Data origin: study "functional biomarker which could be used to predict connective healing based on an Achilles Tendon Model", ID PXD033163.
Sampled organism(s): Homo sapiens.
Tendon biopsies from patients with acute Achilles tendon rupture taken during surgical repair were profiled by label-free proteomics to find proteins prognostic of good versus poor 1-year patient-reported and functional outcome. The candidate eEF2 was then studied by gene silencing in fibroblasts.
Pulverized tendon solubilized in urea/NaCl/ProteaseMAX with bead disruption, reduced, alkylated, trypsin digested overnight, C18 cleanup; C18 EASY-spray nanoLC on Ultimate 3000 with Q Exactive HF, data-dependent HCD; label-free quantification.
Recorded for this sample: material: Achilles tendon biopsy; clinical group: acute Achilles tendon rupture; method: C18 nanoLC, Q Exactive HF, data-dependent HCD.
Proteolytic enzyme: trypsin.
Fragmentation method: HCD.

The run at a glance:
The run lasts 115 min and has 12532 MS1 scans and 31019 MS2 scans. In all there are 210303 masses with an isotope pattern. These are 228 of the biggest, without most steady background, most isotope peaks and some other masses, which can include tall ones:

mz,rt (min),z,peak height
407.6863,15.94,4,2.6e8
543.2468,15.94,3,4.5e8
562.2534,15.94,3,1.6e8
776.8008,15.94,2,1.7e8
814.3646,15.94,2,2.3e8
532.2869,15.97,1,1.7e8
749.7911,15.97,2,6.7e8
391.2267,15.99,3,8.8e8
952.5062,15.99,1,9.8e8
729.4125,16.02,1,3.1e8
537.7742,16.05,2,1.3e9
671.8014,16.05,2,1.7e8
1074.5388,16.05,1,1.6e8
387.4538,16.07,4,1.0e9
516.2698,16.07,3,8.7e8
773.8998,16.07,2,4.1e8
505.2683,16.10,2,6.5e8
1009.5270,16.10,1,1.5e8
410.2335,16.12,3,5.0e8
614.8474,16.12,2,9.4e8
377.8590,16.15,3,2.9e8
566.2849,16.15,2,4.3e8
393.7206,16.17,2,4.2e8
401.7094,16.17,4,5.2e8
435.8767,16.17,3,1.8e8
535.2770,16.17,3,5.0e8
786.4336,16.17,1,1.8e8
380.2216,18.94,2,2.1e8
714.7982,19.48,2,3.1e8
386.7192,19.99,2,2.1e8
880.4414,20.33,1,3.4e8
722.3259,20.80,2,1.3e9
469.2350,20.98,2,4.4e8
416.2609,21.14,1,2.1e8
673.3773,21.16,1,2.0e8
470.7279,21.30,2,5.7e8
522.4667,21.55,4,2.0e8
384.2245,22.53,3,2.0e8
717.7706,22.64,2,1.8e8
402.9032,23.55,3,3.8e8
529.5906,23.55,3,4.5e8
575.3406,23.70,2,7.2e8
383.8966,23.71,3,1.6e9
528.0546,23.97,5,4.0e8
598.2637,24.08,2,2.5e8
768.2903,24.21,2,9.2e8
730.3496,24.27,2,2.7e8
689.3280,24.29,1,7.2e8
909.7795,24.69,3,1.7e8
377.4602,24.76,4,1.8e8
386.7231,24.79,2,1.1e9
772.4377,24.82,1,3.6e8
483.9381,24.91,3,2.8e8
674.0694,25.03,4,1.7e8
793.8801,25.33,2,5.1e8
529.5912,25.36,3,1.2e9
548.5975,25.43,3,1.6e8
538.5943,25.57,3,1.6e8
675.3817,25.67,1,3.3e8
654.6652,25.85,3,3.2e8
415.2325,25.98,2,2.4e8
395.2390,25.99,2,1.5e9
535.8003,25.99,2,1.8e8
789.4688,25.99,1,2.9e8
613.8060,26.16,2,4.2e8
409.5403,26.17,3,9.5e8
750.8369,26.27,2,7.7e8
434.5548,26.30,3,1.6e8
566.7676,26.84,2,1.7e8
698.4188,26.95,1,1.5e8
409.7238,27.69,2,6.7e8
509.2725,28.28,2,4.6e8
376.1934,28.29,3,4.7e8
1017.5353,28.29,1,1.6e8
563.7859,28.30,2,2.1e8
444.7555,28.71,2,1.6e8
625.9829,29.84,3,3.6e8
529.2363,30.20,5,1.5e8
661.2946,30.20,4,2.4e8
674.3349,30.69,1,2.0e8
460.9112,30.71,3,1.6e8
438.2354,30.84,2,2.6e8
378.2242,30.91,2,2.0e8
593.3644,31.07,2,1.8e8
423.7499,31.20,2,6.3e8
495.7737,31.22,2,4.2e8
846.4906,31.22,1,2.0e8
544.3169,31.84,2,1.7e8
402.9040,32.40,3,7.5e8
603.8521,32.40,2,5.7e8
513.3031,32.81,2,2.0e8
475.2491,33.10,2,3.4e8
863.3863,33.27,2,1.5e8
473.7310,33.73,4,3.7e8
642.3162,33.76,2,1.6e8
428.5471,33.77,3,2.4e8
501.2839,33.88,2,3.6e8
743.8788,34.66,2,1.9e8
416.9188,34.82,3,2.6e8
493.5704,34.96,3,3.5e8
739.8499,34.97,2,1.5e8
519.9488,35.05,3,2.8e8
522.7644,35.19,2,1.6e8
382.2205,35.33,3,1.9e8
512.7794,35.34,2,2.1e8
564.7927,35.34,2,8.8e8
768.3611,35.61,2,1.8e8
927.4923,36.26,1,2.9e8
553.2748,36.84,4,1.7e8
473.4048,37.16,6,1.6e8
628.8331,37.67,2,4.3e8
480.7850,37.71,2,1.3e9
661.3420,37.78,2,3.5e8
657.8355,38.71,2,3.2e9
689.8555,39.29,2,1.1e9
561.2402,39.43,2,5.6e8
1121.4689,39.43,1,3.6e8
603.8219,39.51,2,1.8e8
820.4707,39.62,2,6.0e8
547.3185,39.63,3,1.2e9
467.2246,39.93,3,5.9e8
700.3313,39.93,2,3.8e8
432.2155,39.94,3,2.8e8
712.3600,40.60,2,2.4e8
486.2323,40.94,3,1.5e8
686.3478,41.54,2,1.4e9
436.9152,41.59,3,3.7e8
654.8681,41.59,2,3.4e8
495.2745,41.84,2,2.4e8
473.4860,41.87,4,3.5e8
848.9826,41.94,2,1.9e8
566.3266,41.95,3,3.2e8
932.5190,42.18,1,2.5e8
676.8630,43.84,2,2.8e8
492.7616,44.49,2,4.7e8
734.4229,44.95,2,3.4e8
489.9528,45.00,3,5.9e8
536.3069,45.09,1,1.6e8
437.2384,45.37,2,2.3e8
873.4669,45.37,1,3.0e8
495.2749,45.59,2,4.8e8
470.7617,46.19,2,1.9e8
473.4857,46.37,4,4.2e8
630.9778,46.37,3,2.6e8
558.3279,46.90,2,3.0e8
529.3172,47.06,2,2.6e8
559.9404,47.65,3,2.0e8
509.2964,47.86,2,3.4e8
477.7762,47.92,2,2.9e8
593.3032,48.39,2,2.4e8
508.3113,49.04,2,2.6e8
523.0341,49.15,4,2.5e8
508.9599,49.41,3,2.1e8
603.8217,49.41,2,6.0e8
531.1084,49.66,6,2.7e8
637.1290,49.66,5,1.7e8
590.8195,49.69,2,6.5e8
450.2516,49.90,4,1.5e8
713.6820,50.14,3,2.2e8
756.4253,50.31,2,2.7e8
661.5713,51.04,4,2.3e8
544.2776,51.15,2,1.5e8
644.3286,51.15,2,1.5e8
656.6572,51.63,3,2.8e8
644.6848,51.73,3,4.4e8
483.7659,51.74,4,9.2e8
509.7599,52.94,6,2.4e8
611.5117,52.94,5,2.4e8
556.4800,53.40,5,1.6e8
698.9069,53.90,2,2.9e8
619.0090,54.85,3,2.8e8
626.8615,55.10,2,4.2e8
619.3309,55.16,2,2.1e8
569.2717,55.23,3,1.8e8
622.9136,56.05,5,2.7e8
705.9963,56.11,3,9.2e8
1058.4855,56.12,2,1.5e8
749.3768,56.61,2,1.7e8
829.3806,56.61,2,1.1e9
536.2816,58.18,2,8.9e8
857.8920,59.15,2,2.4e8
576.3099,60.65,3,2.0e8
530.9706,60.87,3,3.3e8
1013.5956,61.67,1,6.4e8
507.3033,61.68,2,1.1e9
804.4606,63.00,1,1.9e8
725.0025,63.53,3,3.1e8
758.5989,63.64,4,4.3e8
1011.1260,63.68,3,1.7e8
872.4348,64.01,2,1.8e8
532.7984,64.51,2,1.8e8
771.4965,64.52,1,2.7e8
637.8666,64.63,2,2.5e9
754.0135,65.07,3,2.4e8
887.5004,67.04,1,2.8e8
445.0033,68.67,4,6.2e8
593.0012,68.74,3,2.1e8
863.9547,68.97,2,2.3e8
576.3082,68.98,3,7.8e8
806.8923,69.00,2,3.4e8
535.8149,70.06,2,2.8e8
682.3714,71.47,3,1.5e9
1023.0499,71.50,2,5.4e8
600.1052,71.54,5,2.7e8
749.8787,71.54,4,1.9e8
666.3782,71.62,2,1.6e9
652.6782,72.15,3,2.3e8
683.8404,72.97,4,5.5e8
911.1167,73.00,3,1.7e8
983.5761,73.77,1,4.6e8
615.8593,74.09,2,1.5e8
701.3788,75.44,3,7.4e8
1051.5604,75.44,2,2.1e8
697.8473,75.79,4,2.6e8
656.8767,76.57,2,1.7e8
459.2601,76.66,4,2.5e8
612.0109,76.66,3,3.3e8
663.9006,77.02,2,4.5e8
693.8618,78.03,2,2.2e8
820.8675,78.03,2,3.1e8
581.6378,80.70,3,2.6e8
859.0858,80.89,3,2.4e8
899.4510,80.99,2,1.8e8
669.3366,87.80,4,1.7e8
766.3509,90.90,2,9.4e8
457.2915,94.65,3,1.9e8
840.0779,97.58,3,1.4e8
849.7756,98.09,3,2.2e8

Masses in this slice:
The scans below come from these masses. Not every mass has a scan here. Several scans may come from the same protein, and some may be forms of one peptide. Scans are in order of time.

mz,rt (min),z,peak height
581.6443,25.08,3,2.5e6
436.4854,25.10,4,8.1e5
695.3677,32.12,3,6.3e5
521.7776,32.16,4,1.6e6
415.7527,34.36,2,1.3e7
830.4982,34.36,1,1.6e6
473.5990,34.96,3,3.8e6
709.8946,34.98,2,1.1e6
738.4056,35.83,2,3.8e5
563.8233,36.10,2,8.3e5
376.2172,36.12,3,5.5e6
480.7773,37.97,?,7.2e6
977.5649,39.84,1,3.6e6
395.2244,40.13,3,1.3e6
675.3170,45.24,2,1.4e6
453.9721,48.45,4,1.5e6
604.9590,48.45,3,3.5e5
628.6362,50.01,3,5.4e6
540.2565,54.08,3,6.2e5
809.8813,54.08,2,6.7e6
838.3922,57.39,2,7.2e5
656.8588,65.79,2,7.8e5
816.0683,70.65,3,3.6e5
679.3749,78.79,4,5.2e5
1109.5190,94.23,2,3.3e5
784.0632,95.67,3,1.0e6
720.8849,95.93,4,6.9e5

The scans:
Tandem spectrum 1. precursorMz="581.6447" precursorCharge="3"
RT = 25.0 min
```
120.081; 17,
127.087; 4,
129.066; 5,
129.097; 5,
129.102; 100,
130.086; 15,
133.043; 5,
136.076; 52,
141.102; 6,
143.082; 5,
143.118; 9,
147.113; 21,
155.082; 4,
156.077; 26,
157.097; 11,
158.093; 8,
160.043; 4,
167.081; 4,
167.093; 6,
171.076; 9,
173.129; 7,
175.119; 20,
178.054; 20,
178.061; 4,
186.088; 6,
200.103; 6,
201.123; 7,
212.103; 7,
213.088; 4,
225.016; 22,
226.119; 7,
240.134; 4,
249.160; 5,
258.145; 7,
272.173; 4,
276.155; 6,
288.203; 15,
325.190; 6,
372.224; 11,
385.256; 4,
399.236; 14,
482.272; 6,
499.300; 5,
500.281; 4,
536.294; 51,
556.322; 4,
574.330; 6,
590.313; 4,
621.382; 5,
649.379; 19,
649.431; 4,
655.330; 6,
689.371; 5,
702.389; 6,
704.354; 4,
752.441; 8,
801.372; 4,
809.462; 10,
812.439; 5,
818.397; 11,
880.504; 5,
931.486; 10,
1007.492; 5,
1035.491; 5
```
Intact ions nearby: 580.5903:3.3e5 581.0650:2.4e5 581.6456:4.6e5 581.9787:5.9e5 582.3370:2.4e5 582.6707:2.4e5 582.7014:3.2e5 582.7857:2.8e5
Suggested sequence: RLEHLYLNNNSIEK
ID confidence: 0.99
From: Prolargin (PRELP, P51888)
Assigned peaks: 147.113 is y1 +K | 276.155 is y2 +E | 590.313 is y5 +NSI | 704.354 is y6 +N | 818.397 is y7 +N | 931.486 is y8 +L | 399.236 is b3 +RLE | 536.294 is b4 +H | 649.379 is b5 +L | 325.190 is b5^2 | 812.439 is b6 +Y | 129.102 is y1-18 | 130.086 is y1-17 | 258.145 is y2-18 | 801.372 is y7-17 | 127.087 is b2-17^2 | 621.382 is a5 | 136.076 is imm(Y)

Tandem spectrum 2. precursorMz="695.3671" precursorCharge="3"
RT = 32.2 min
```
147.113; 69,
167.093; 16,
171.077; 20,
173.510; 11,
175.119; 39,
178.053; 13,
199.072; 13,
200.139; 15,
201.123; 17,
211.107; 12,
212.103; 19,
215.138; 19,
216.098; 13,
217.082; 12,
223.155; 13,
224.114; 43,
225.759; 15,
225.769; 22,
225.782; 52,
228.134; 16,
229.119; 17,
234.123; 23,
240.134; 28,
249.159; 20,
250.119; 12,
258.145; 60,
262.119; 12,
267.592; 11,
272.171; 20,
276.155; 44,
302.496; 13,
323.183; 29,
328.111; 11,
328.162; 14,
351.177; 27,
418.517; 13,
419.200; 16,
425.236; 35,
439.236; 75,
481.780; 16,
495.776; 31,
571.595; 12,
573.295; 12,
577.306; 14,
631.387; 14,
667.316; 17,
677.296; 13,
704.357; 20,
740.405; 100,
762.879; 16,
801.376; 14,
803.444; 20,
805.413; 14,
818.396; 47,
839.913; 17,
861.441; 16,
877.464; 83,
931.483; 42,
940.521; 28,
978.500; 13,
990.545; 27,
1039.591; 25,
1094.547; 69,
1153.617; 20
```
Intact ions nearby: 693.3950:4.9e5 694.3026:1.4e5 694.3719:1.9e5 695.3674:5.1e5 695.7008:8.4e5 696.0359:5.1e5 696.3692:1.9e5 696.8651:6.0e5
Compared with scan 1, this peptide measures about 341.17 Da heavier. Recurring here: scan 1's y1, y2, y6, y7 and y8. Shifted by that mass, divided by the ion's charge: that scan's b3 to 740.405 (b6 here), b4 to 877.464 (b7 here), b5 to 990.545 (b8 here), b5^2 to 495.776 (b8^2 here), b6 to 1153.617 (b9 here).
Suggested sequence: INNRLEHLYLNNNSIEK
ID confidence: 0.99
From: Prolargin (PRELP, P51888)
Assigned peaks: 147.113 is y1 +K | 276.155 is y2 +E | 704.357 is y6 | 818.396 is y7 +N | 931.483 is y8 +L | 1094.547 is y9 +Y | 228.134 is b2 +IN | 740.405 is b6 | 877.464 is b7 +H | 439.236 is b7^2 | 990.545 is b8 +L | 495.776 is b8^2 | 1153.617 is b9 +Y | 577.306 is b9^2 | 258.145 is y2-18 | 801.376 is y7-17 | 211.107 is b2-17 | 839.913 is b14-17^2 | 200.139 is a2 | 201.123 is internal SI

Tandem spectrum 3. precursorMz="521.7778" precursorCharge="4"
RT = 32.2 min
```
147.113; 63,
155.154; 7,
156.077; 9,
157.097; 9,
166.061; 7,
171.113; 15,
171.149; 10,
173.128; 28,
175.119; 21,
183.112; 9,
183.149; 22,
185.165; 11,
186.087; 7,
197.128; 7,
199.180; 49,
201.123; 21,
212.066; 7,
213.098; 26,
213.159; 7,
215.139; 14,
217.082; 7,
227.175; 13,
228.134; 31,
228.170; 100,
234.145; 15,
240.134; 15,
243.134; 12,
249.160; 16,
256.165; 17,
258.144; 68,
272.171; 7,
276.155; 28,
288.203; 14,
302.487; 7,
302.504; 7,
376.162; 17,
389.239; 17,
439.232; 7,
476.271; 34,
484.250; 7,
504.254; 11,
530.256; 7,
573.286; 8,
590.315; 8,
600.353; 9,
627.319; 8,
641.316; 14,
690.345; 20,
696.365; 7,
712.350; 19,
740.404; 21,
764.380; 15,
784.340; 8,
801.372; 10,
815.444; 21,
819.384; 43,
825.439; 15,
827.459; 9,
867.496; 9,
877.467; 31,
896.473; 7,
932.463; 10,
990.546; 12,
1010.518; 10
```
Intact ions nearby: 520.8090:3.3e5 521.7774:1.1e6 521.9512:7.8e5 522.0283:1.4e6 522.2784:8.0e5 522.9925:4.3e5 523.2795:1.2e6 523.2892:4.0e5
The same neutral mass as scan 2, at another charge and at about the same time. The peaks in common include scan 2's b2, b6, b7, b7^2, b8, y1 and y2.
Suggested sequence: INNRLEHLYLNNNSIEK
ID confidence: 0.99
From: Prolargin (PRELP, P51888)
Assigned peaks: 147.113 is y1 +K | 276.155 is y2 +E | 389.239 is y3 +I | 476.271 is y4 +S | 590.315 is y5 +N | 228.134 is b2 +IN | 740.404 is b6 | 877.467 is b7 +H | 439.232 is b7^2 | 990.546 is b8 +L | 258.144 is y2-18 | 573.286 is y5-17 | 801.372 is y7-17

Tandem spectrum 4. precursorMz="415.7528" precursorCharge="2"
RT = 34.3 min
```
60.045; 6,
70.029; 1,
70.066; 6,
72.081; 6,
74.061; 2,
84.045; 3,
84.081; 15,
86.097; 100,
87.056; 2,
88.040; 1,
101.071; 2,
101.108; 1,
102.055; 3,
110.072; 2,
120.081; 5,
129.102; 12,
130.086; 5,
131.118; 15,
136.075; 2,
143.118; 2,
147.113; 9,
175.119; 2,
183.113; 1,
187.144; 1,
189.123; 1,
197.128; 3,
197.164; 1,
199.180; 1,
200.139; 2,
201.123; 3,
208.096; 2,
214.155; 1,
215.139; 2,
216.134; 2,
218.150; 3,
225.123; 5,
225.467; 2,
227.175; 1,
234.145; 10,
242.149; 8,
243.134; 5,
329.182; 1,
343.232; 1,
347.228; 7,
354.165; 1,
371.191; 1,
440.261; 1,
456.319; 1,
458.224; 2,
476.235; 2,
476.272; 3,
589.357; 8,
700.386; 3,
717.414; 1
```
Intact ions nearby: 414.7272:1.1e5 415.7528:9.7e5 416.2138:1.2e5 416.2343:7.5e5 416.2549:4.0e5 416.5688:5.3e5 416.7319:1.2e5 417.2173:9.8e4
Suggested sequence: LQLELSK
ID confidence: 0.90
From: Prelamin-A/C (LMNA, P02545) (or a close relative)
Assigned peaks: 147.113 is y1 +K | 234.145 is y2 +S | 347.228 is y3 +L | 476.272 is y4 +E | 589.357 is y5 +L | 717.414 is y6 +Q | 242.149 is b2 +LQ | 129.102 is y1-18 | 130.086 is y1-17 | 216.134 is y2-18 | 700.386 is y6-17 | 225.123 is b2-17 | 214.155 is a2 | 183.113 is internal LS-18 | 201.123 is internal LS | 215.139 is internal LE-28 | 243.134 is internal LE | 371.191 is internal QLE | 60.045 is imm(S) | 84.045 is imm(E-18) | 84.081 is imm(K-17) | 86.097 is imm(L/I) | 101.071 is imm(Q) | 101.108 is imm(K) | 102.055 is imm(E)

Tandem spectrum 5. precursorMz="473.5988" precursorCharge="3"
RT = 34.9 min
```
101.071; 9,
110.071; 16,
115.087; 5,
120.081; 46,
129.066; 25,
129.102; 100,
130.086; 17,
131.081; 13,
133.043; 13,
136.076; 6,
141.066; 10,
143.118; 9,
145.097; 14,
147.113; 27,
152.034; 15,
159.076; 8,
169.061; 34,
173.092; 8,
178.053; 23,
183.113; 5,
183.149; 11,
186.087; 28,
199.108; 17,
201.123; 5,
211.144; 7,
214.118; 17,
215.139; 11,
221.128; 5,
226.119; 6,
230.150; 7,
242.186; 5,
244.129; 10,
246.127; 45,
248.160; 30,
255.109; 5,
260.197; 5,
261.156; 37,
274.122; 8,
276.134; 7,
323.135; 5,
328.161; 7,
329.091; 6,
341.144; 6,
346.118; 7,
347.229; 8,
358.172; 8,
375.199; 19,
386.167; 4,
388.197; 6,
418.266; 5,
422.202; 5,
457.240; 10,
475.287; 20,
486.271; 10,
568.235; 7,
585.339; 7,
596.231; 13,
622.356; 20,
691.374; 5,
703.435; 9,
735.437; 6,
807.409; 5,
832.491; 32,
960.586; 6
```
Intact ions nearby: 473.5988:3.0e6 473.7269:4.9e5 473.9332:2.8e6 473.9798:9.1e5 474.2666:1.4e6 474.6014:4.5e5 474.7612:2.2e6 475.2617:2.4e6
Suggested sequence: GQC[Carbamidomethyl]IKPLFGAVTK
ID confidence: 0.99
From: Fibrillin-1 (FBN1, P35555)
Assigned peaks: 147.113 is y1 +K | 248.160 is y2 +T | 347.229 is y3 +V | 418.266 is y4 +A | 475.287 is y5 +G | 622.356 is y6 +F | 735.437 is y7 +L | 832.491 is y8 +P | 960.586 is y9 +K | 186.087 is b2 +GQ | 346.118 is b3 +C[Carbamidomethyl] | 129.102 is y1-18 | 130.086 is y1-17 | 230.150 is y2-18 | 201.123 is y4-17^2 | 169.061 is b2-17 | 329.091 is b3-17 | 276.134 is internal FGA | 486.271 is internal PLFGA | 585.339 is internal PLFGAV | 101.071 is imm(Q) | 120.081 is imm(F) | 133.043 is imm(C(cam))

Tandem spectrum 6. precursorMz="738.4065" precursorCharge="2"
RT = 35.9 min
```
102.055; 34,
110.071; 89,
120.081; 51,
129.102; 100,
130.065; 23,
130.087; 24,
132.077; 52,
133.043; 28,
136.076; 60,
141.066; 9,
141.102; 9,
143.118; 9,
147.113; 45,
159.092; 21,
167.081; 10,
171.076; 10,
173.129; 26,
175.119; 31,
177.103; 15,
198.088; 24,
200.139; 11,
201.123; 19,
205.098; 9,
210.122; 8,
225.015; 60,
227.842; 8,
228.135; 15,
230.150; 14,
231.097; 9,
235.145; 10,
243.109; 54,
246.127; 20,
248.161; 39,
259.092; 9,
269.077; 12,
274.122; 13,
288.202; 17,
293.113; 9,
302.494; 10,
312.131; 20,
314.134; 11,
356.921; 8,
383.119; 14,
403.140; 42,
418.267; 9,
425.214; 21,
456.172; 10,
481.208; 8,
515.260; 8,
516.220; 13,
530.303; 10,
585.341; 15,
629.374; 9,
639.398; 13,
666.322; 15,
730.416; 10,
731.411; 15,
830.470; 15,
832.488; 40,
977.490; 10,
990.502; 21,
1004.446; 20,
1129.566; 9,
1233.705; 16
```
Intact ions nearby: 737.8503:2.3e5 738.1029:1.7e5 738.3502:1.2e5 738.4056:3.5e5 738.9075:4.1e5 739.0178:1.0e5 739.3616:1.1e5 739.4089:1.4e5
Relative to scan 5, this peptide measures about 57.02 Da heavier. Shared peaks include scan 5's y1, y2, y4 and y8. Shifted by that mass: scan 5's b2 to 243.109, b3 to 403.140.
Suggested sequence: [Carbamidomethyl]-GQC[Carbamidomethyl]IKPLFGAVTK
ID confidence: 0.75
Could also be: other (0.25)
From: Fibrillin-1 (FBN1, P35555), if the peptide is right
Assigned peaks: 147.113 is y1 +K | 248.161 is y2 +T | 418.267 is y4 +AV | 832.488 is y8 | 1233.705 is y11 +C[Carbamidomethyl]IK | 243.109 is b2 +[Carbamidomethyl]-GQ | 403.140 is b3 +C[Carbamidomethyl] | 516.220 is b4 +I | 129.102 is y1-18 | 130.087 is y1-17 | 230.150 is y2-18 | 228.135 is internal GAV | 585.341 is internal PLFGAV | 120.081 is imm(F) | 133.043 is imm(C(cam))

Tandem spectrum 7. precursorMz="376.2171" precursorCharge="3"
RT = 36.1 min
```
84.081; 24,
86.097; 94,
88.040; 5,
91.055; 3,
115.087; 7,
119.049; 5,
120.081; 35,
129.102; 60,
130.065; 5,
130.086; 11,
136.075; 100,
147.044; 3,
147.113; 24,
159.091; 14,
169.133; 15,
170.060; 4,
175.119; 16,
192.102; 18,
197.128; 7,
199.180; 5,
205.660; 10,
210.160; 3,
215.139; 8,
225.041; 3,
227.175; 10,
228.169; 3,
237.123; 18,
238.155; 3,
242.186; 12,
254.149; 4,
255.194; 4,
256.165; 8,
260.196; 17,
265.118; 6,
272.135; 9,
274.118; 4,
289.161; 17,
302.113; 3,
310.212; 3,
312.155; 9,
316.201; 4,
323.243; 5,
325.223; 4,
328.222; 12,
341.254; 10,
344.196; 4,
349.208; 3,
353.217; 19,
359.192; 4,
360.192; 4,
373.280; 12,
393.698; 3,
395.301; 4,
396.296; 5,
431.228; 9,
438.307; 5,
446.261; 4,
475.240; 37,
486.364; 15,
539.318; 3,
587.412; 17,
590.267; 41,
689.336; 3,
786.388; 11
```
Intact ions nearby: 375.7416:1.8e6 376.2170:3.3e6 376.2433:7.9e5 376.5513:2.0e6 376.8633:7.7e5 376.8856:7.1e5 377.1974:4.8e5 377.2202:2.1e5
Suggested sequence: IKVPVDWNR
ID confidence: 0.99
From: Plastin-2 (LCP1, P13796)
Assigned peaks: 175.119 is y1 +R | 289.161 is y2 +N | 475.240 is y3 +W | 590.267 is y4 +D | 689.336 is y5 +V | 786.388 is y6 +P | 393.698 is y6^2 | 242.186 is b2 +IK | 341.254 is b3 +V | 438.307 is b4 +P | 272.135 is y2-17 | 323.243 is b3-18 | 312.155 is internal PVD | 325.223 is internal KVP | 84.081 is imm(K-17) | 86.097 is imm(L/I) | 88.040 is imm(D) | 159.091 is imm(W)

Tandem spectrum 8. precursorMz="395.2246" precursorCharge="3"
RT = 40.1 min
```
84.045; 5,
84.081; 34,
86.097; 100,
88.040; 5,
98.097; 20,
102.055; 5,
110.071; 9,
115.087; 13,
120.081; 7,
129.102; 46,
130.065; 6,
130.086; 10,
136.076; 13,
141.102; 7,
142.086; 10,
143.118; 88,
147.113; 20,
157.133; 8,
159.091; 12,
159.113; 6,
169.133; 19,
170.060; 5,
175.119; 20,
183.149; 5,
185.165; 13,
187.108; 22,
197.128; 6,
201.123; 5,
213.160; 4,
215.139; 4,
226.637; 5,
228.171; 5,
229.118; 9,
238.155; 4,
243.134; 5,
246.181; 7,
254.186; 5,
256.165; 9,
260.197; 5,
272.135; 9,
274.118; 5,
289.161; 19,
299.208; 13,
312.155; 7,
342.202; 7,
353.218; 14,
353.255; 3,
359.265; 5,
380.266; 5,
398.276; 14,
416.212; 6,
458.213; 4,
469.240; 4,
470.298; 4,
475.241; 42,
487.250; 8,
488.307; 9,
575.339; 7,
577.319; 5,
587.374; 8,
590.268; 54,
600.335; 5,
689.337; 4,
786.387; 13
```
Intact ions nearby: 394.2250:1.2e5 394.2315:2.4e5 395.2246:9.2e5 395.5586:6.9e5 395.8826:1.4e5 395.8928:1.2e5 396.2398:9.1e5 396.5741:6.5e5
Against scan 7, this peptide measures about 57.02 Da heavier. Shared peaks include that scan's y1, y2, y3, y4, y5 and y6. Moved by the same mass: scan 7's b2 to 299.208, b3 to 398.276.
Suggested sequence: [Carbamidomethyl]-IKVPVDWNR
ID confidence: 0.50
Could also be: IK[Carbamidomethyl]VPVDWNR (0.20); other (0.30)
Same sequence; the site is what is uncertain.
From: Plastin-2 (LCP1, P13796), if the peptide is right
Assigned peaks, taking the likeliest candidate: 175.119 is y1 +R | 289.161 is y2 +N | 475.241 is y3 +W | 590.268 is y4 +D | 689.337 is y5 +V | 786.387 is y6 +P | 299.208 is b2 +[Carbamidomethyl]-IK | 398.276 is b3 +V | 272.135 is y2-17 | 458.213 is y3-17 | 141.102 is b2-18^2 | 380.266 is b3-18 | 143.118 is a1 | 169.133 is internal VP-28 | 197.128 is internal VP | 228.171 is internal KV | 312.155 is internal PVD | 84.081 is imm(K-17) | 86.097 is imm(L/I) | 88.040 is imm(D) | 159.091 is imm(W)

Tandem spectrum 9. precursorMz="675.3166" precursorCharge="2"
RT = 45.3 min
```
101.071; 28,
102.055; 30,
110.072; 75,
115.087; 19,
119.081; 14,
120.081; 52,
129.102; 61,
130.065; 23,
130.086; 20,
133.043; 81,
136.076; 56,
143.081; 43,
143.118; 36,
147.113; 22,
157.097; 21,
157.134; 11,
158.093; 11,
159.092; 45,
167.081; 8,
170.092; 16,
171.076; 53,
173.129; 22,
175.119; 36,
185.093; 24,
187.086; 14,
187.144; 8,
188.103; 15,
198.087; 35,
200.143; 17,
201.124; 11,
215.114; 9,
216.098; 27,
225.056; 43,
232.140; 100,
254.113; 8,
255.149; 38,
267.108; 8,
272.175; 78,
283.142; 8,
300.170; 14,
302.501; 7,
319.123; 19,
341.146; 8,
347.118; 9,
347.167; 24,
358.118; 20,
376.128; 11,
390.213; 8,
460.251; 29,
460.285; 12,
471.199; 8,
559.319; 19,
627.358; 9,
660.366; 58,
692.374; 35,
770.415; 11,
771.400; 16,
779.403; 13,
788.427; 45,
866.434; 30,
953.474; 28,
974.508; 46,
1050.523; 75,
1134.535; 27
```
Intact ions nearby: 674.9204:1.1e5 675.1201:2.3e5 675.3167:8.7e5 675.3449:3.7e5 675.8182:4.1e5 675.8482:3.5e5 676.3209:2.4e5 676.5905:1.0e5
Suggested sequence: [Carbamidomethyl]-GTC[Carbamidomethyl]WQTVIDGR
ID confidence: 0.70
Could also be: other (0.30)
From: Fibrillin-1 (FBN1, P35555), if the peptide is right
Assigned peaks: 175.119 is y1 +R | 232.140 is y2 +G | 347.167 is y3 +D | 460.251 is y4 +I | 559.319 is y5 +V | 660.366 is y6 +T | 788.427 is y7 +Q | 974.508 is y8 +W | 1134.535 is y9 +C[Carbamidomethyl] | 216.098 is b2 +[Carbamidomethyl]-GT | 376.128 is b3 +C[Carbamidomethyl] | 158.093 is y1-17 | 215.114 is y2-17 | 770.415 is y7-18 | 771.400 is y7-17 | 198.087 is b2-18 | 358.118 is b3-18 | 188.103 is a2 | 101.071 is imm(Q) | 133.043 is imm(C(cam)) | 159.092 is imm(W)

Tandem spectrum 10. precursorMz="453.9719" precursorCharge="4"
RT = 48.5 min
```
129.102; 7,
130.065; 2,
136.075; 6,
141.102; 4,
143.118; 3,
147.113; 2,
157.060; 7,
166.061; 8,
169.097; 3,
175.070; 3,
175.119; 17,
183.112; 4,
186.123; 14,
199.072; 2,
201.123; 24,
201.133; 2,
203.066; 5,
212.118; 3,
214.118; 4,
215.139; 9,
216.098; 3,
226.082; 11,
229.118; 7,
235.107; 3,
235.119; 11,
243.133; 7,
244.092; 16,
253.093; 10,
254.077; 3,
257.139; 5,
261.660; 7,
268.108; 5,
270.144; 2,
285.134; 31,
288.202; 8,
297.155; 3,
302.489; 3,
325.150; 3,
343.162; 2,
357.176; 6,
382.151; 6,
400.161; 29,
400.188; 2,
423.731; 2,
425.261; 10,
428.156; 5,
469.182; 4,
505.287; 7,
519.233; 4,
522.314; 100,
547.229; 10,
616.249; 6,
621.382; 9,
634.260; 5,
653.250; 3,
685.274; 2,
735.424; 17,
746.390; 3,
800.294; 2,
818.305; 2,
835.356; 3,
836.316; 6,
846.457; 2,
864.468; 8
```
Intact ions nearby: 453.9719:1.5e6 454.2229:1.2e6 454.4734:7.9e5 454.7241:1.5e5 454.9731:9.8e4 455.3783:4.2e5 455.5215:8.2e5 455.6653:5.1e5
Suggested sequence: FHDFSSDLENVPHLR
ID confidence: 0.99
From: Prolargin (PRELP, P51888)
Assigned peaks: 175.119 is y1 +R | 288.202 is y2 +L | 425.261 is y3 +H | 522.314 is y4 +P | 261.660 is y4^2 | 621.382 is y5 +V | 735.424 is y6 +N | 864.468 is y7 +E | 285.134 is b2 +FH | 400.161 is b3 +D | 547.229 is b4 +F | 634.260 is b5 +S | 836.316 is b7 +SD | 505.287 is y4-17 | 846.457 is y7-18 | 423.731 is y7-18^2 | 382.151 is b3-18 | 616.249 is b5-18 | 818.305 is b7-18 | 257.139 is a2 | 519.233 is a4 | 157.060 is internal SS-18 | 175.070 is internal SS | 186.123 is internal NV-28 | 201.123 is internal DL-28 | 203.066 is internal SD | 214.118 is internal NV | 215.139 is internal LE-28 | 216.098 is internal EN-28 | 226.082 is internal EN-18 | 229.118 is internal DL | 235.107 is internal FS | 235.119 is internal PH | 243.133 is internal LE | 244.092 is internal EN | 253.093 is internal HD | 325.150 is internal ENV-18 | 343.162 is internal ENV | 357.176 is internal LEN

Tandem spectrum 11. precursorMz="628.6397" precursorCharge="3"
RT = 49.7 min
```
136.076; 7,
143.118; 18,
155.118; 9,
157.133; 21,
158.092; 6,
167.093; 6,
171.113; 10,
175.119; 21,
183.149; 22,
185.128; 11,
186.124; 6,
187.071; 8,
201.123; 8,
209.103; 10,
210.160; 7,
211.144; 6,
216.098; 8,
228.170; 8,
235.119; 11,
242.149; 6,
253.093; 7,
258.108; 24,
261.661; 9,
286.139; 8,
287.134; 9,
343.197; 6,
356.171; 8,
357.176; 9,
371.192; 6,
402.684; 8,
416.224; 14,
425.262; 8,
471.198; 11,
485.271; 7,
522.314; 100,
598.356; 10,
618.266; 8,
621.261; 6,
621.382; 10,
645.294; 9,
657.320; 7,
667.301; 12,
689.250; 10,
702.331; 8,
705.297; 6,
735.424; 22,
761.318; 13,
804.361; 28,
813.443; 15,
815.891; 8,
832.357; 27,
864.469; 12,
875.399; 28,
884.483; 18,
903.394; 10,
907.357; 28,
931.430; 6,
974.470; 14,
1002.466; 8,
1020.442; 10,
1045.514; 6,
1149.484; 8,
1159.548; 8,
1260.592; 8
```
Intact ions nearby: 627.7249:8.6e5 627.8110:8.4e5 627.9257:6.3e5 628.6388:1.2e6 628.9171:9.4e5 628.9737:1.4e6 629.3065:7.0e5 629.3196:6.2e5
Compared with scan 10, the neutral mass is about 71.04 Da heavier. The peaks in common include that scan's y1, y3, y4, y4^2, y5, y6 and y7. Shifted by that mass: that scan's b2 to 356.171 (b3 here), b3 to 471.198 (b4 here), b4 to 618.266 (b5 here), b5 to 705.297 (b6 here), b7 to 907.357 (b8 here).
Suggested sequence: AFHDFSSDLENVPHLR
ID confidence: 0.99
From: Prolargin (PRELP, P51888)
Assigned peaks: 175.119 is y1 +R | 425.262 is y3 +HL | 522.314 is y4 +P | 261.661 is y4^2 | 621.382 is y5 +V | 735.424 is y6 +N | 864.469 is y7 +E | 356.171 is b3 +AFH | 471.198 is b4 +D | 618.266 is b5 +F | 705.297 is b6 +S | 907.357 is b8 +SD | 1020.442 is b9 +L | 1149.484 is b10 +E | 158.092 is y1-17 | 357.176 is internal LEN

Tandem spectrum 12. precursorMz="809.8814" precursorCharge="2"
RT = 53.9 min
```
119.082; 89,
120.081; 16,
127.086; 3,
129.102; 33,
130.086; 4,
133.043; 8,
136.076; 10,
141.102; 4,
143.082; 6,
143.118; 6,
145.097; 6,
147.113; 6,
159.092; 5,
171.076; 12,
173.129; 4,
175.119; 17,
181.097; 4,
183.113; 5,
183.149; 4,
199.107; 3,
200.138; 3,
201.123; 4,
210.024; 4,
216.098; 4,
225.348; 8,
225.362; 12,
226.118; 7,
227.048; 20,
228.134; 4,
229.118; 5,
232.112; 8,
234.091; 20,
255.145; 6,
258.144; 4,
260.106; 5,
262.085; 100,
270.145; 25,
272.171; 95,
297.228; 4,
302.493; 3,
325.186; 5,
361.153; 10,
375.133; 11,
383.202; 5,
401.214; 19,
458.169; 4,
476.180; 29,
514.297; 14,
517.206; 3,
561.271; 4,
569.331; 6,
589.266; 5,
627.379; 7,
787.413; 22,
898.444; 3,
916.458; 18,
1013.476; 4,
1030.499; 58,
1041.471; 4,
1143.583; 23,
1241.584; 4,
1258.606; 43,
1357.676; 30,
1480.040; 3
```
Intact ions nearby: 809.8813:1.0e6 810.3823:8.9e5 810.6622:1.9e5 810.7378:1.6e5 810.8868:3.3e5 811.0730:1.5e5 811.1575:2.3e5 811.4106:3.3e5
Suggested sequence: TC[Carbamidomethyl]VDINEC[Carbamidomethyl]LLEPR
ID confidence: 0.99
From: Fibrillin-1 (FBN1, P35555)
Assigned peaks: 175.119 is y1 +R | 272.171 is y2 +P | 401.214 is y3 +E | 514.297 is y4 +L | 627.379 is y5 +L | 787.413 is y6 +C[Carbamidomethyl] | 916.458 is y7 +E | 1030.499 is y8 +N | 1143.583 is y9 +I | 1258.606 is y10 +D | 1357.676 is y11 +V | 262.085 is b2 +TC[Carbamidomethyl] | 361.153 is b3 +V | 476.180 is b4 +D | 589.266 is b5 +I | 255.145 is y2-17 | 383.202 is y3-18 | 898.444 is y7-18 | 1013.476 is y8-17 | 1241.584 is y10-17 | 458.169 is b4-18 | 234.091 is a2 | 561.271 is a5 | 200.138 is internal IN-28 | 201.123 is internal DI-28 | 228.134 is internal IN | 229.118 is internal DI | 232.112 is internal C[Carbamidomethyl]V-28 | 260.106 is internal C[Carbamidomethyl]V | 375.133 is internal C[Carbamidomethyl]VD | 517.206 is internal INEC[Carbamidomethyl] | 133.043 is imm(C(cam))

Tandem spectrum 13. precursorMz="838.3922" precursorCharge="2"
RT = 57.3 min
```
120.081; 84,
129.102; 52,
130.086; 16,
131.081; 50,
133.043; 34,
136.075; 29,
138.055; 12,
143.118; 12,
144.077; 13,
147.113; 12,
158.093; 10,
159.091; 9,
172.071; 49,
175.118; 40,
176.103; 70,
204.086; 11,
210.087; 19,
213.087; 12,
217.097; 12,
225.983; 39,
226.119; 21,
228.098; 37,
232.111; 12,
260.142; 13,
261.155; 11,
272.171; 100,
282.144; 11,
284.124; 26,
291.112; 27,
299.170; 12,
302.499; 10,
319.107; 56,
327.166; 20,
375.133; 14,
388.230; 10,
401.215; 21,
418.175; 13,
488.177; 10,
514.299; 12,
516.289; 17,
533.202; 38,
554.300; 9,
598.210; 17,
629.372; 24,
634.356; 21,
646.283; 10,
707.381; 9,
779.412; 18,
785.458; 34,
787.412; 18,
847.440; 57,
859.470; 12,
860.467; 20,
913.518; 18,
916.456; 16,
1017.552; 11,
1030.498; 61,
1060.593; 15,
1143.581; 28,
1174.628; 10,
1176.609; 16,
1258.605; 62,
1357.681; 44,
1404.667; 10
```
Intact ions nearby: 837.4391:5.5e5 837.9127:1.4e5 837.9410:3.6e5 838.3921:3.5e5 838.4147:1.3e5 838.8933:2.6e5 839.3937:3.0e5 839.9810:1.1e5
Against scan 12, this peptide measures about 57.02 Da heavier. Shared peaks include scan 12's y3, y4, y6, y7, y8, y9, y10 and y11. Moved by the same mass: that scan's b2 to 319.107, b3 to 418.175, b4 to 533.202, b5 to 646.283.
Suggested sequence: [Carbamidomethyl]-TC[Carbamidomethyl]VDINEC[Carbamidomethyl]LLEPR
ID confidence: 0.85
Could also be: other (0.15)
From: Fibrillin-1 (FBN1, P35555)
Assigned peaks: 175.118 is y1 +R | 272.171 is y2 +P | 401.215 is y3 +E | 514.299 is y4 +L | 787.412 is y6 +C[Carbamidomethyl]L | 916.456 is y7 +E | 1030.498 is y8 +N | 1143.581 is y9 +I | 1258.605 is y10 +D | 1357.681 is y11 +V | 319.107 is b2 +[Carbamidomethyl]-TC[Carbamidomethyl] | 418.175 is b3 +V | 533.202 is b4 +D | 646.283 is b5 +I | 158.093 is y1-17 | 131.081 is a1 | 291.112 is a2 | 375.133 is internal C[Carbamidomethyl]VD | 133.043 is imm(C(cam))

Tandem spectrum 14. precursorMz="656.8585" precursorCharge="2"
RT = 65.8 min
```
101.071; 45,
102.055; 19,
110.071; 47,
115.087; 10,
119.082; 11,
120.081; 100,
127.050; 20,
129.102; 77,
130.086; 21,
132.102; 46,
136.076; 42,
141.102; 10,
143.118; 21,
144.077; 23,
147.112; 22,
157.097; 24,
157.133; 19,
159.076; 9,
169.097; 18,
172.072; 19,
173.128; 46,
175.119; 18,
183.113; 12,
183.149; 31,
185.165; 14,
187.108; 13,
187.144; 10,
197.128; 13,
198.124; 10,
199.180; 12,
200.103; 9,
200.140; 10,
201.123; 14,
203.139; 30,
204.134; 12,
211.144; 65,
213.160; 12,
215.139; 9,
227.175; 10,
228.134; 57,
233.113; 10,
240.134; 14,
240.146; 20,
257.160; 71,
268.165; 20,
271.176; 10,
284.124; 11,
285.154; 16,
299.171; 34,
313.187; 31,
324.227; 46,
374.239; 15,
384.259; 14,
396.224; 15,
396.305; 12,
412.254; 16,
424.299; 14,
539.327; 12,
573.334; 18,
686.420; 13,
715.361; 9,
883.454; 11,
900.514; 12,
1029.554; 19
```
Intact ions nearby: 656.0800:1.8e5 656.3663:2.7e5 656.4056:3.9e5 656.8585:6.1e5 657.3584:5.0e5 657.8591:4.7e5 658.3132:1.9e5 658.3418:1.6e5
Suggested sequence: GVAALTSDPAVQAI
ID confidence: 0.99
From: Talin-1 (TLN1, Q9Y490)
Assigned peaks: 132.102 is y1 +I | 203.139 is y2 +A | 157.097 is b2 +GV | 228.134 is b3 +A | 299.171 is b4 +A | 412.254 is b5 +L | 715.361 is b8 +TSD | 883.454 is b10 +PA | 313.187 is y3-18 | 129.102 is a2 | 200.140 is a3 | 271.176 is a4 | 384.259 is a5 | 268.165 is internal PAV | 284.124 is internal DPA | 396.224 is internal PAVQ | 101.071 is imm(Q)

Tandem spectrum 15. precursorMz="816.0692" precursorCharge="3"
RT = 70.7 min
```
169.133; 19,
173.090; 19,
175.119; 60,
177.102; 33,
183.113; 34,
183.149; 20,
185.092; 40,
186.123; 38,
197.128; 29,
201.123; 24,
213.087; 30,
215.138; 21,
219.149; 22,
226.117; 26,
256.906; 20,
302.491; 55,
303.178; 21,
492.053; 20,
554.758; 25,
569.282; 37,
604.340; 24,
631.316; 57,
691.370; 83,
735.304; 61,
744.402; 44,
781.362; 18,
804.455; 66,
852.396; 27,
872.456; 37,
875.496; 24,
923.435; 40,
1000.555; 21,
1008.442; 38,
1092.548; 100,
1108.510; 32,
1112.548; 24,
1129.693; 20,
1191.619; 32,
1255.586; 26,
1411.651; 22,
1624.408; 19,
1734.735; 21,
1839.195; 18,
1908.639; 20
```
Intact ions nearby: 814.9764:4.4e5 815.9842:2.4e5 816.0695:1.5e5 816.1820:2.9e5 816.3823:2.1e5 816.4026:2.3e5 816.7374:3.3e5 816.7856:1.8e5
Suggested sequence: FLH[Carbamidomethyl]NPDAAQGFVGC[Carbamidomethyl]ALSSTIQR
ID confidence: 0.35
Could also be: [Carbamidomethyl]-FLHNPDAAQGFVGC[Carbamidomethyl]ALSSTIQR (0.30); other (0.35)
Same sequence; the site is what is uncertain.
From: Methanethiol oxidase (SELENBP1, Q13228), if the peptide is right
Assigned peaks, taking the likeliest candidate: 175.119 is y1 +R | 303.178 is y2 +Q | 604.340 is y5 +STI | 691.370 is y6 +S | 804.455 is y7 +L | 875.496 is y8 +A | 1092.548 is y10 +GC[Carbamidomethyl] | 1191.619 is y11 +V | 569.282 is b4 | 781.362 is b6 +PD | 852.396 is b7 +A | 923.435 is b8 +A | 1108.510 is b10 +QG | 554.758 is b10^2 | 1255.586 is b11 +F | 1411.651 is b13 +VG | 183.113 is internal LS-18 | 185.092 is internal PD-28 | 197.128 is internal TI-18 | 201.123 is internal LS | 213.087 is internal PD | 215.138 is internal TI

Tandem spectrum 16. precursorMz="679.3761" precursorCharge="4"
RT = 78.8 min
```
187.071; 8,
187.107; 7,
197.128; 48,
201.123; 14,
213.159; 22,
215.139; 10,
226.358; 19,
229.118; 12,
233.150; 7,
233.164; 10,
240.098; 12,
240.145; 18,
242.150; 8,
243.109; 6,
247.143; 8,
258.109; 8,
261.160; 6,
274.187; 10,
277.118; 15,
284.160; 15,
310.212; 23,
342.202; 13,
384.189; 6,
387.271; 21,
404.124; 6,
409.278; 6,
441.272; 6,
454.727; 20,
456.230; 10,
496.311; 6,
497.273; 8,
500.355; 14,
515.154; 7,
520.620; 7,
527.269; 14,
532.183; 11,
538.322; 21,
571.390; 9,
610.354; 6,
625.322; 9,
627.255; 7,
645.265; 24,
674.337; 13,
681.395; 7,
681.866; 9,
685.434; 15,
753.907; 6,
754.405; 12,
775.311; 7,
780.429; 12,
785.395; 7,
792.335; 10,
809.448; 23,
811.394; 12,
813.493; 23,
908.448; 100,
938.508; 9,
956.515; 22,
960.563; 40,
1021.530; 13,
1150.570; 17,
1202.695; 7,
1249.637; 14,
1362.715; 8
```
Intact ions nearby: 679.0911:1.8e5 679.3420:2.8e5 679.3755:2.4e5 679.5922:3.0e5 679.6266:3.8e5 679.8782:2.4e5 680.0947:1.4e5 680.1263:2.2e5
Suggested sequence: IALGPTGAQFLSPVIVEIPHFASHGR
ID confidence: 0.99
From: Ankyrin-1 (ANK1, P16157)
Assigned peaks: 456.230 is y4 | 527.269 is y5 +A | 674.337 is y6 +F | 811.394 is y7 +H | 908.448 is y8 +P | 454.727 is y8^2 | 1021.530 is y9 +I | 1150.570 is y10 +E | 1249.637 is y11 +V | 625.322 is y11^2 | 1362.715 is y12 +I | 681.866 is y12^2 | 610.354 is b7 | 681.395 is b8 +A | 809.448 is b9 +Q | 956.515 is b10 +F | 938.508 is b10-18 | 242.150 is internal ALG | 284.160 is internal SPV | 310.212 is internal PVI | 342.202 is internal IVE | 409.278 is internal PVIV | 441.272 is internal VIVE | 538.322 is internal PVIVE

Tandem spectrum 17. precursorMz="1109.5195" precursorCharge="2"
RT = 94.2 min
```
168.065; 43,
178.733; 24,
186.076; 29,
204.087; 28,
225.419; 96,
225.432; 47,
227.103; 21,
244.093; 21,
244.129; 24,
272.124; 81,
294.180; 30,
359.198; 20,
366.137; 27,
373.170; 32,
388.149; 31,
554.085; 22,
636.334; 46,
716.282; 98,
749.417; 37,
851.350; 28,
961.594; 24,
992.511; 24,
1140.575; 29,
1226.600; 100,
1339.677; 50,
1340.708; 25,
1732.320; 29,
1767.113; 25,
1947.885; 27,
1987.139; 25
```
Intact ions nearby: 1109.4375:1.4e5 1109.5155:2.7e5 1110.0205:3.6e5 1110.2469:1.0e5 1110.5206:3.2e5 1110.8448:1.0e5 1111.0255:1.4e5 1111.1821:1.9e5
Suggested sequence: [Carbamidomethyl]-VDTDGNGYISFNELNDLFK
ID confidence: 0.70
Could also be: other (0.30)
From: Plastin-2 (LCP1, P13796), if the peptide is right
Assigned peaks: 294.180 is y2 +FK | 636.334 is y5 +NDL | 749.417 is y6 +L | 1226.600 is y10 | 1339.677 is y11 +I | 272.124 is b2 +[Carbamidomethyl]-VD | 373.170 is b3 +T | 716.282 is b7 | 244.129 is a2 | 244.093 is internal NE

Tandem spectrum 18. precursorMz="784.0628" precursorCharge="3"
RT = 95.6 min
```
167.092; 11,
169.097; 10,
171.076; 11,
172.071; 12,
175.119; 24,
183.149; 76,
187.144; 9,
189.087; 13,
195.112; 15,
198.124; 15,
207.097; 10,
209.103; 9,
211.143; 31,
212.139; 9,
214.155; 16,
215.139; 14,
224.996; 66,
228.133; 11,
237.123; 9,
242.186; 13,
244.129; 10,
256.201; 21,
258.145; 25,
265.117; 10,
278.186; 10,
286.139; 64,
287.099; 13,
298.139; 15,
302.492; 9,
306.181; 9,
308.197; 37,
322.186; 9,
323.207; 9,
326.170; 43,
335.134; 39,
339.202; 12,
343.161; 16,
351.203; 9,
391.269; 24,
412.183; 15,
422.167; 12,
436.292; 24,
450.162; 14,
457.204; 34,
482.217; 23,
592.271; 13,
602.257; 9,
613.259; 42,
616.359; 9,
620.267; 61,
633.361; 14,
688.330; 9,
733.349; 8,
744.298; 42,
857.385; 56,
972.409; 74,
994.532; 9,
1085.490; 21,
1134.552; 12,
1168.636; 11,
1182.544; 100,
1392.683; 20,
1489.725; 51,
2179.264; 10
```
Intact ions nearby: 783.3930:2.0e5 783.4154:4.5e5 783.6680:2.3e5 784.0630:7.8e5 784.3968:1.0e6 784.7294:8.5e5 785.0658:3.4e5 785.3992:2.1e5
Suggested sequence: [Carbamidomethyl]-LDGNYLKPPIPLDLMMC[Carbamidomethyl]FR
ID confidence: 0.75
Could also be: other (0.25)
From: Prolargin (PRELP, P51888), if the peptide is right
Assigned peaks: 175.119 is y1 +R | 322.186 is y2 +F | 482.217 is y3 +C[Carbamidomethyl] | 613.259 is y4 +M | 744.298 is y5 +M | 857.385 is y6 +L | 972.409 is y7 +D | 1085.490 is y8 +L | 1182.544 is y9 +P | 1392.683 is y11 +PI | 1489.725 is y12 +P | 286.139 is b2 +[Carbamidomethyl]-LD | 343.161 is b3 +G | 457.204 is b4 +N | 620.267 is b5 +Y | 733.349 is b6 +L | 1168.636 is b10 | 688.330 is y11-17^2 | 602.257 is b5-18 | 258.145 is a2 | 592.271 is a5 | 172.071 is internal GN | 183.149 is internal PI-28 | 195.112 is internal PP | 211.143 is internal PI | 242.186 is internal LK | 287.099 is internal DGN | 308.197 is internal PPI | 323.207 is internal KPP | 326.170 is internal PLD | 335.134 is internal GNY | 436.292 is internal LKPP | 450.162 is internal DGNY | 633.361 is internal PPIPLD

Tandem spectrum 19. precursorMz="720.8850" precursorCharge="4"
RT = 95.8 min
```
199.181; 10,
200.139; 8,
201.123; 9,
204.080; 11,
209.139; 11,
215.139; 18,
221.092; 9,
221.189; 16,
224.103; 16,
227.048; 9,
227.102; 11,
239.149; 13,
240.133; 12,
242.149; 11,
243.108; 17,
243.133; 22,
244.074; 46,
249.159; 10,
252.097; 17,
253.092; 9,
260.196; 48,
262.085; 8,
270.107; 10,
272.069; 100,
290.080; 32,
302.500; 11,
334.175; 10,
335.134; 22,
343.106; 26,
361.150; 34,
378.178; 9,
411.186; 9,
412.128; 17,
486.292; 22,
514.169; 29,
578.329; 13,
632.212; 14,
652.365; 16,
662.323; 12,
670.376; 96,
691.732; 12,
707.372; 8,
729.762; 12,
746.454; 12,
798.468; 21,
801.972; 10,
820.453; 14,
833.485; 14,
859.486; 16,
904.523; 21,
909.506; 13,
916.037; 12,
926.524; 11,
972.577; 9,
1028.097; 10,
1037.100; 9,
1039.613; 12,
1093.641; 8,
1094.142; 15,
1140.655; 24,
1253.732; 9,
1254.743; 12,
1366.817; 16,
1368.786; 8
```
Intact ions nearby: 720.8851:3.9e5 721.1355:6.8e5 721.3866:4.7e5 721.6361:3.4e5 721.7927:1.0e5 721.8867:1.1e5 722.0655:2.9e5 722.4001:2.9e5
Suggested sequence: EC[Carbamidomethyl]ANGYLELLDHVLLTLQKPSPELK
ID confidence: 0.99
From: Talin-1 (TLN1, Q9Y490)
Assigned peaks: 260.196 is y2 +LK | 486.292 is y4 +PE | 670.376 is y6 +PS | 798.468 is y7 +K | 926.524 is y8 +Q | 1039.613 is y9 +L | 1140.655 is y10 +T | 1253.732 is y11 +L | 1366.817 is y12 +L | 801.972 is y14^2 +HV | 859.486 is y15^2 +D | 916.037 is y16^2 +L | 972.577 is y17^2 +L | 1037.100 is y18^2 +E | 691.732 is y18^3 | 1093.641 is y19^2 +L | 290.080 is b2 +EC[Carbamidomethyl] | 652.365 is y6-18 | 909.506 is y8-17 | 1028.097 is y18-18^2 | 272.069 is b2-18 | 343.106 is b3-18 | 514.169 is b5-18 | 262.085 is a2 | 215.139 is internal LT | 221.092 is internal GY | 227.102 is internal PE | 242.149 is internal LQ | 243.108 is internal ANG | 243.133 is internal LE | 253.092 is internal DH | 334.175 is internal GYL | 335.134 is internal NGY | 411.186 is internal PSPE | 1094.142 is y19^2 13C | 1254.743 is y11 13C

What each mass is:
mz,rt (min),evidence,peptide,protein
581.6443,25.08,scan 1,RLEHLYLNNNSIEK,PRELP
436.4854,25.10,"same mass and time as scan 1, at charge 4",RLEHLYLNNNSIEK,PRELP
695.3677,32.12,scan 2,INNRLEHLYLNNNSIEK,PRELP
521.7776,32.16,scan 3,INNRLEHLYLNNNSIEK,PRELP
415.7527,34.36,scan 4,LQLELSK,LMNA (or a close relative)
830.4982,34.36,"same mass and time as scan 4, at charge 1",LQLELSK,LMNA (or a close relative)
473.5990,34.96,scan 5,GQC[Carbamidomethyl]IKPLFGAVTK,FBN1
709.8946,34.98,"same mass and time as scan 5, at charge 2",GQC[Carbamidomethyl]IKPLFGAVTK,FBN1
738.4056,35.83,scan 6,[Carbamidomethyl]-GQC[Carbamidomethyl]IKPLFGAVTK (uncertain),"FBN1, if the peptide is right"
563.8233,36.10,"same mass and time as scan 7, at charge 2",IKVPVDWNR,LCP1
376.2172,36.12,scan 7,IKVPVDWNR,LCP1
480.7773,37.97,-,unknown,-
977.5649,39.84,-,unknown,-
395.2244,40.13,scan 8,[Carbamidomethyl]-IKVPVDWNR (uncertain),"LCP1, if the peptide is right"
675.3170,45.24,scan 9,[Carbamidomethyl]-GTC[Carbamidomethyl]WQTVIDGR (uncertain),"FBN1, if the peptide is right"
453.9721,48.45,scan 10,FHDFSSDLENVPHLR,PRELP
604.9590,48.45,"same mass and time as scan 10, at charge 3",FHDFSSDLENVPHLR,PRELP
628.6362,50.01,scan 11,AFHDFSSDLENVPHLR,PRELP
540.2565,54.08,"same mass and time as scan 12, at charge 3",TC[Carbamidomethyl]VDINEC[Carbamidomethyl]LLEPR,FBN1
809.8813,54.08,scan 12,TC[Carbamidomethyl]VDINEC[Carbamidomethyl]LLEPR,FBN1
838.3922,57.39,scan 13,[Carbamidomethyl]-TC[Carbamidomethyl]VDINEC[Carbamidomethyl]LLEPR,FBN1
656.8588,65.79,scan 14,GVAALTSDPAVQAI,TLN1
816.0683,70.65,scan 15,FLH[Carbamidomethyl]NPDAAQGFVGC[Carbamidomethyl]ALSSTIQR (only a guess),"SELENBP1, if the peptide is right"
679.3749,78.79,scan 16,IALGPTGAQFLSPVIVEIPHFASHGR,ANK1
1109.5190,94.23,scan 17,[Carbamidomethyl]-VDTDGNGYISFNELNDLFK (uncertain),"LCP1, if the peptide is right"
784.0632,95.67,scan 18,[Carbamidomethyl]-LDGNYLKPPIPLDLMMC[Carbamidomethyl]FR (uncertain),"PRELP, if the peptide is right"
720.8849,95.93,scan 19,EC[Carbamidomethyl]ANGYLELLDHVLLTLQKPSPELK,TLN1

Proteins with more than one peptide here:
- Scans 1, 2, 3, 10 and 11: 4 peptides of Prolargin (PRELP, P51888). These scans cover residues 309-325 and 338-353 of its 382 residues. Scan 18 may belong here too.
- Scans 5, 12 and 13: 2 peptides of Fibrillin-1 (FBN1, P35555). These scans cover residues 668-680 and 1970-1982 of its 2871 residues. Scans 6 and 9 may belong here too.
- Scans 14 and 19: 2 peptides of Talin-1 (TLN1, Q9Y490). These scans cover residues 1137-1150 and 2242-2266 of its 2541 residues.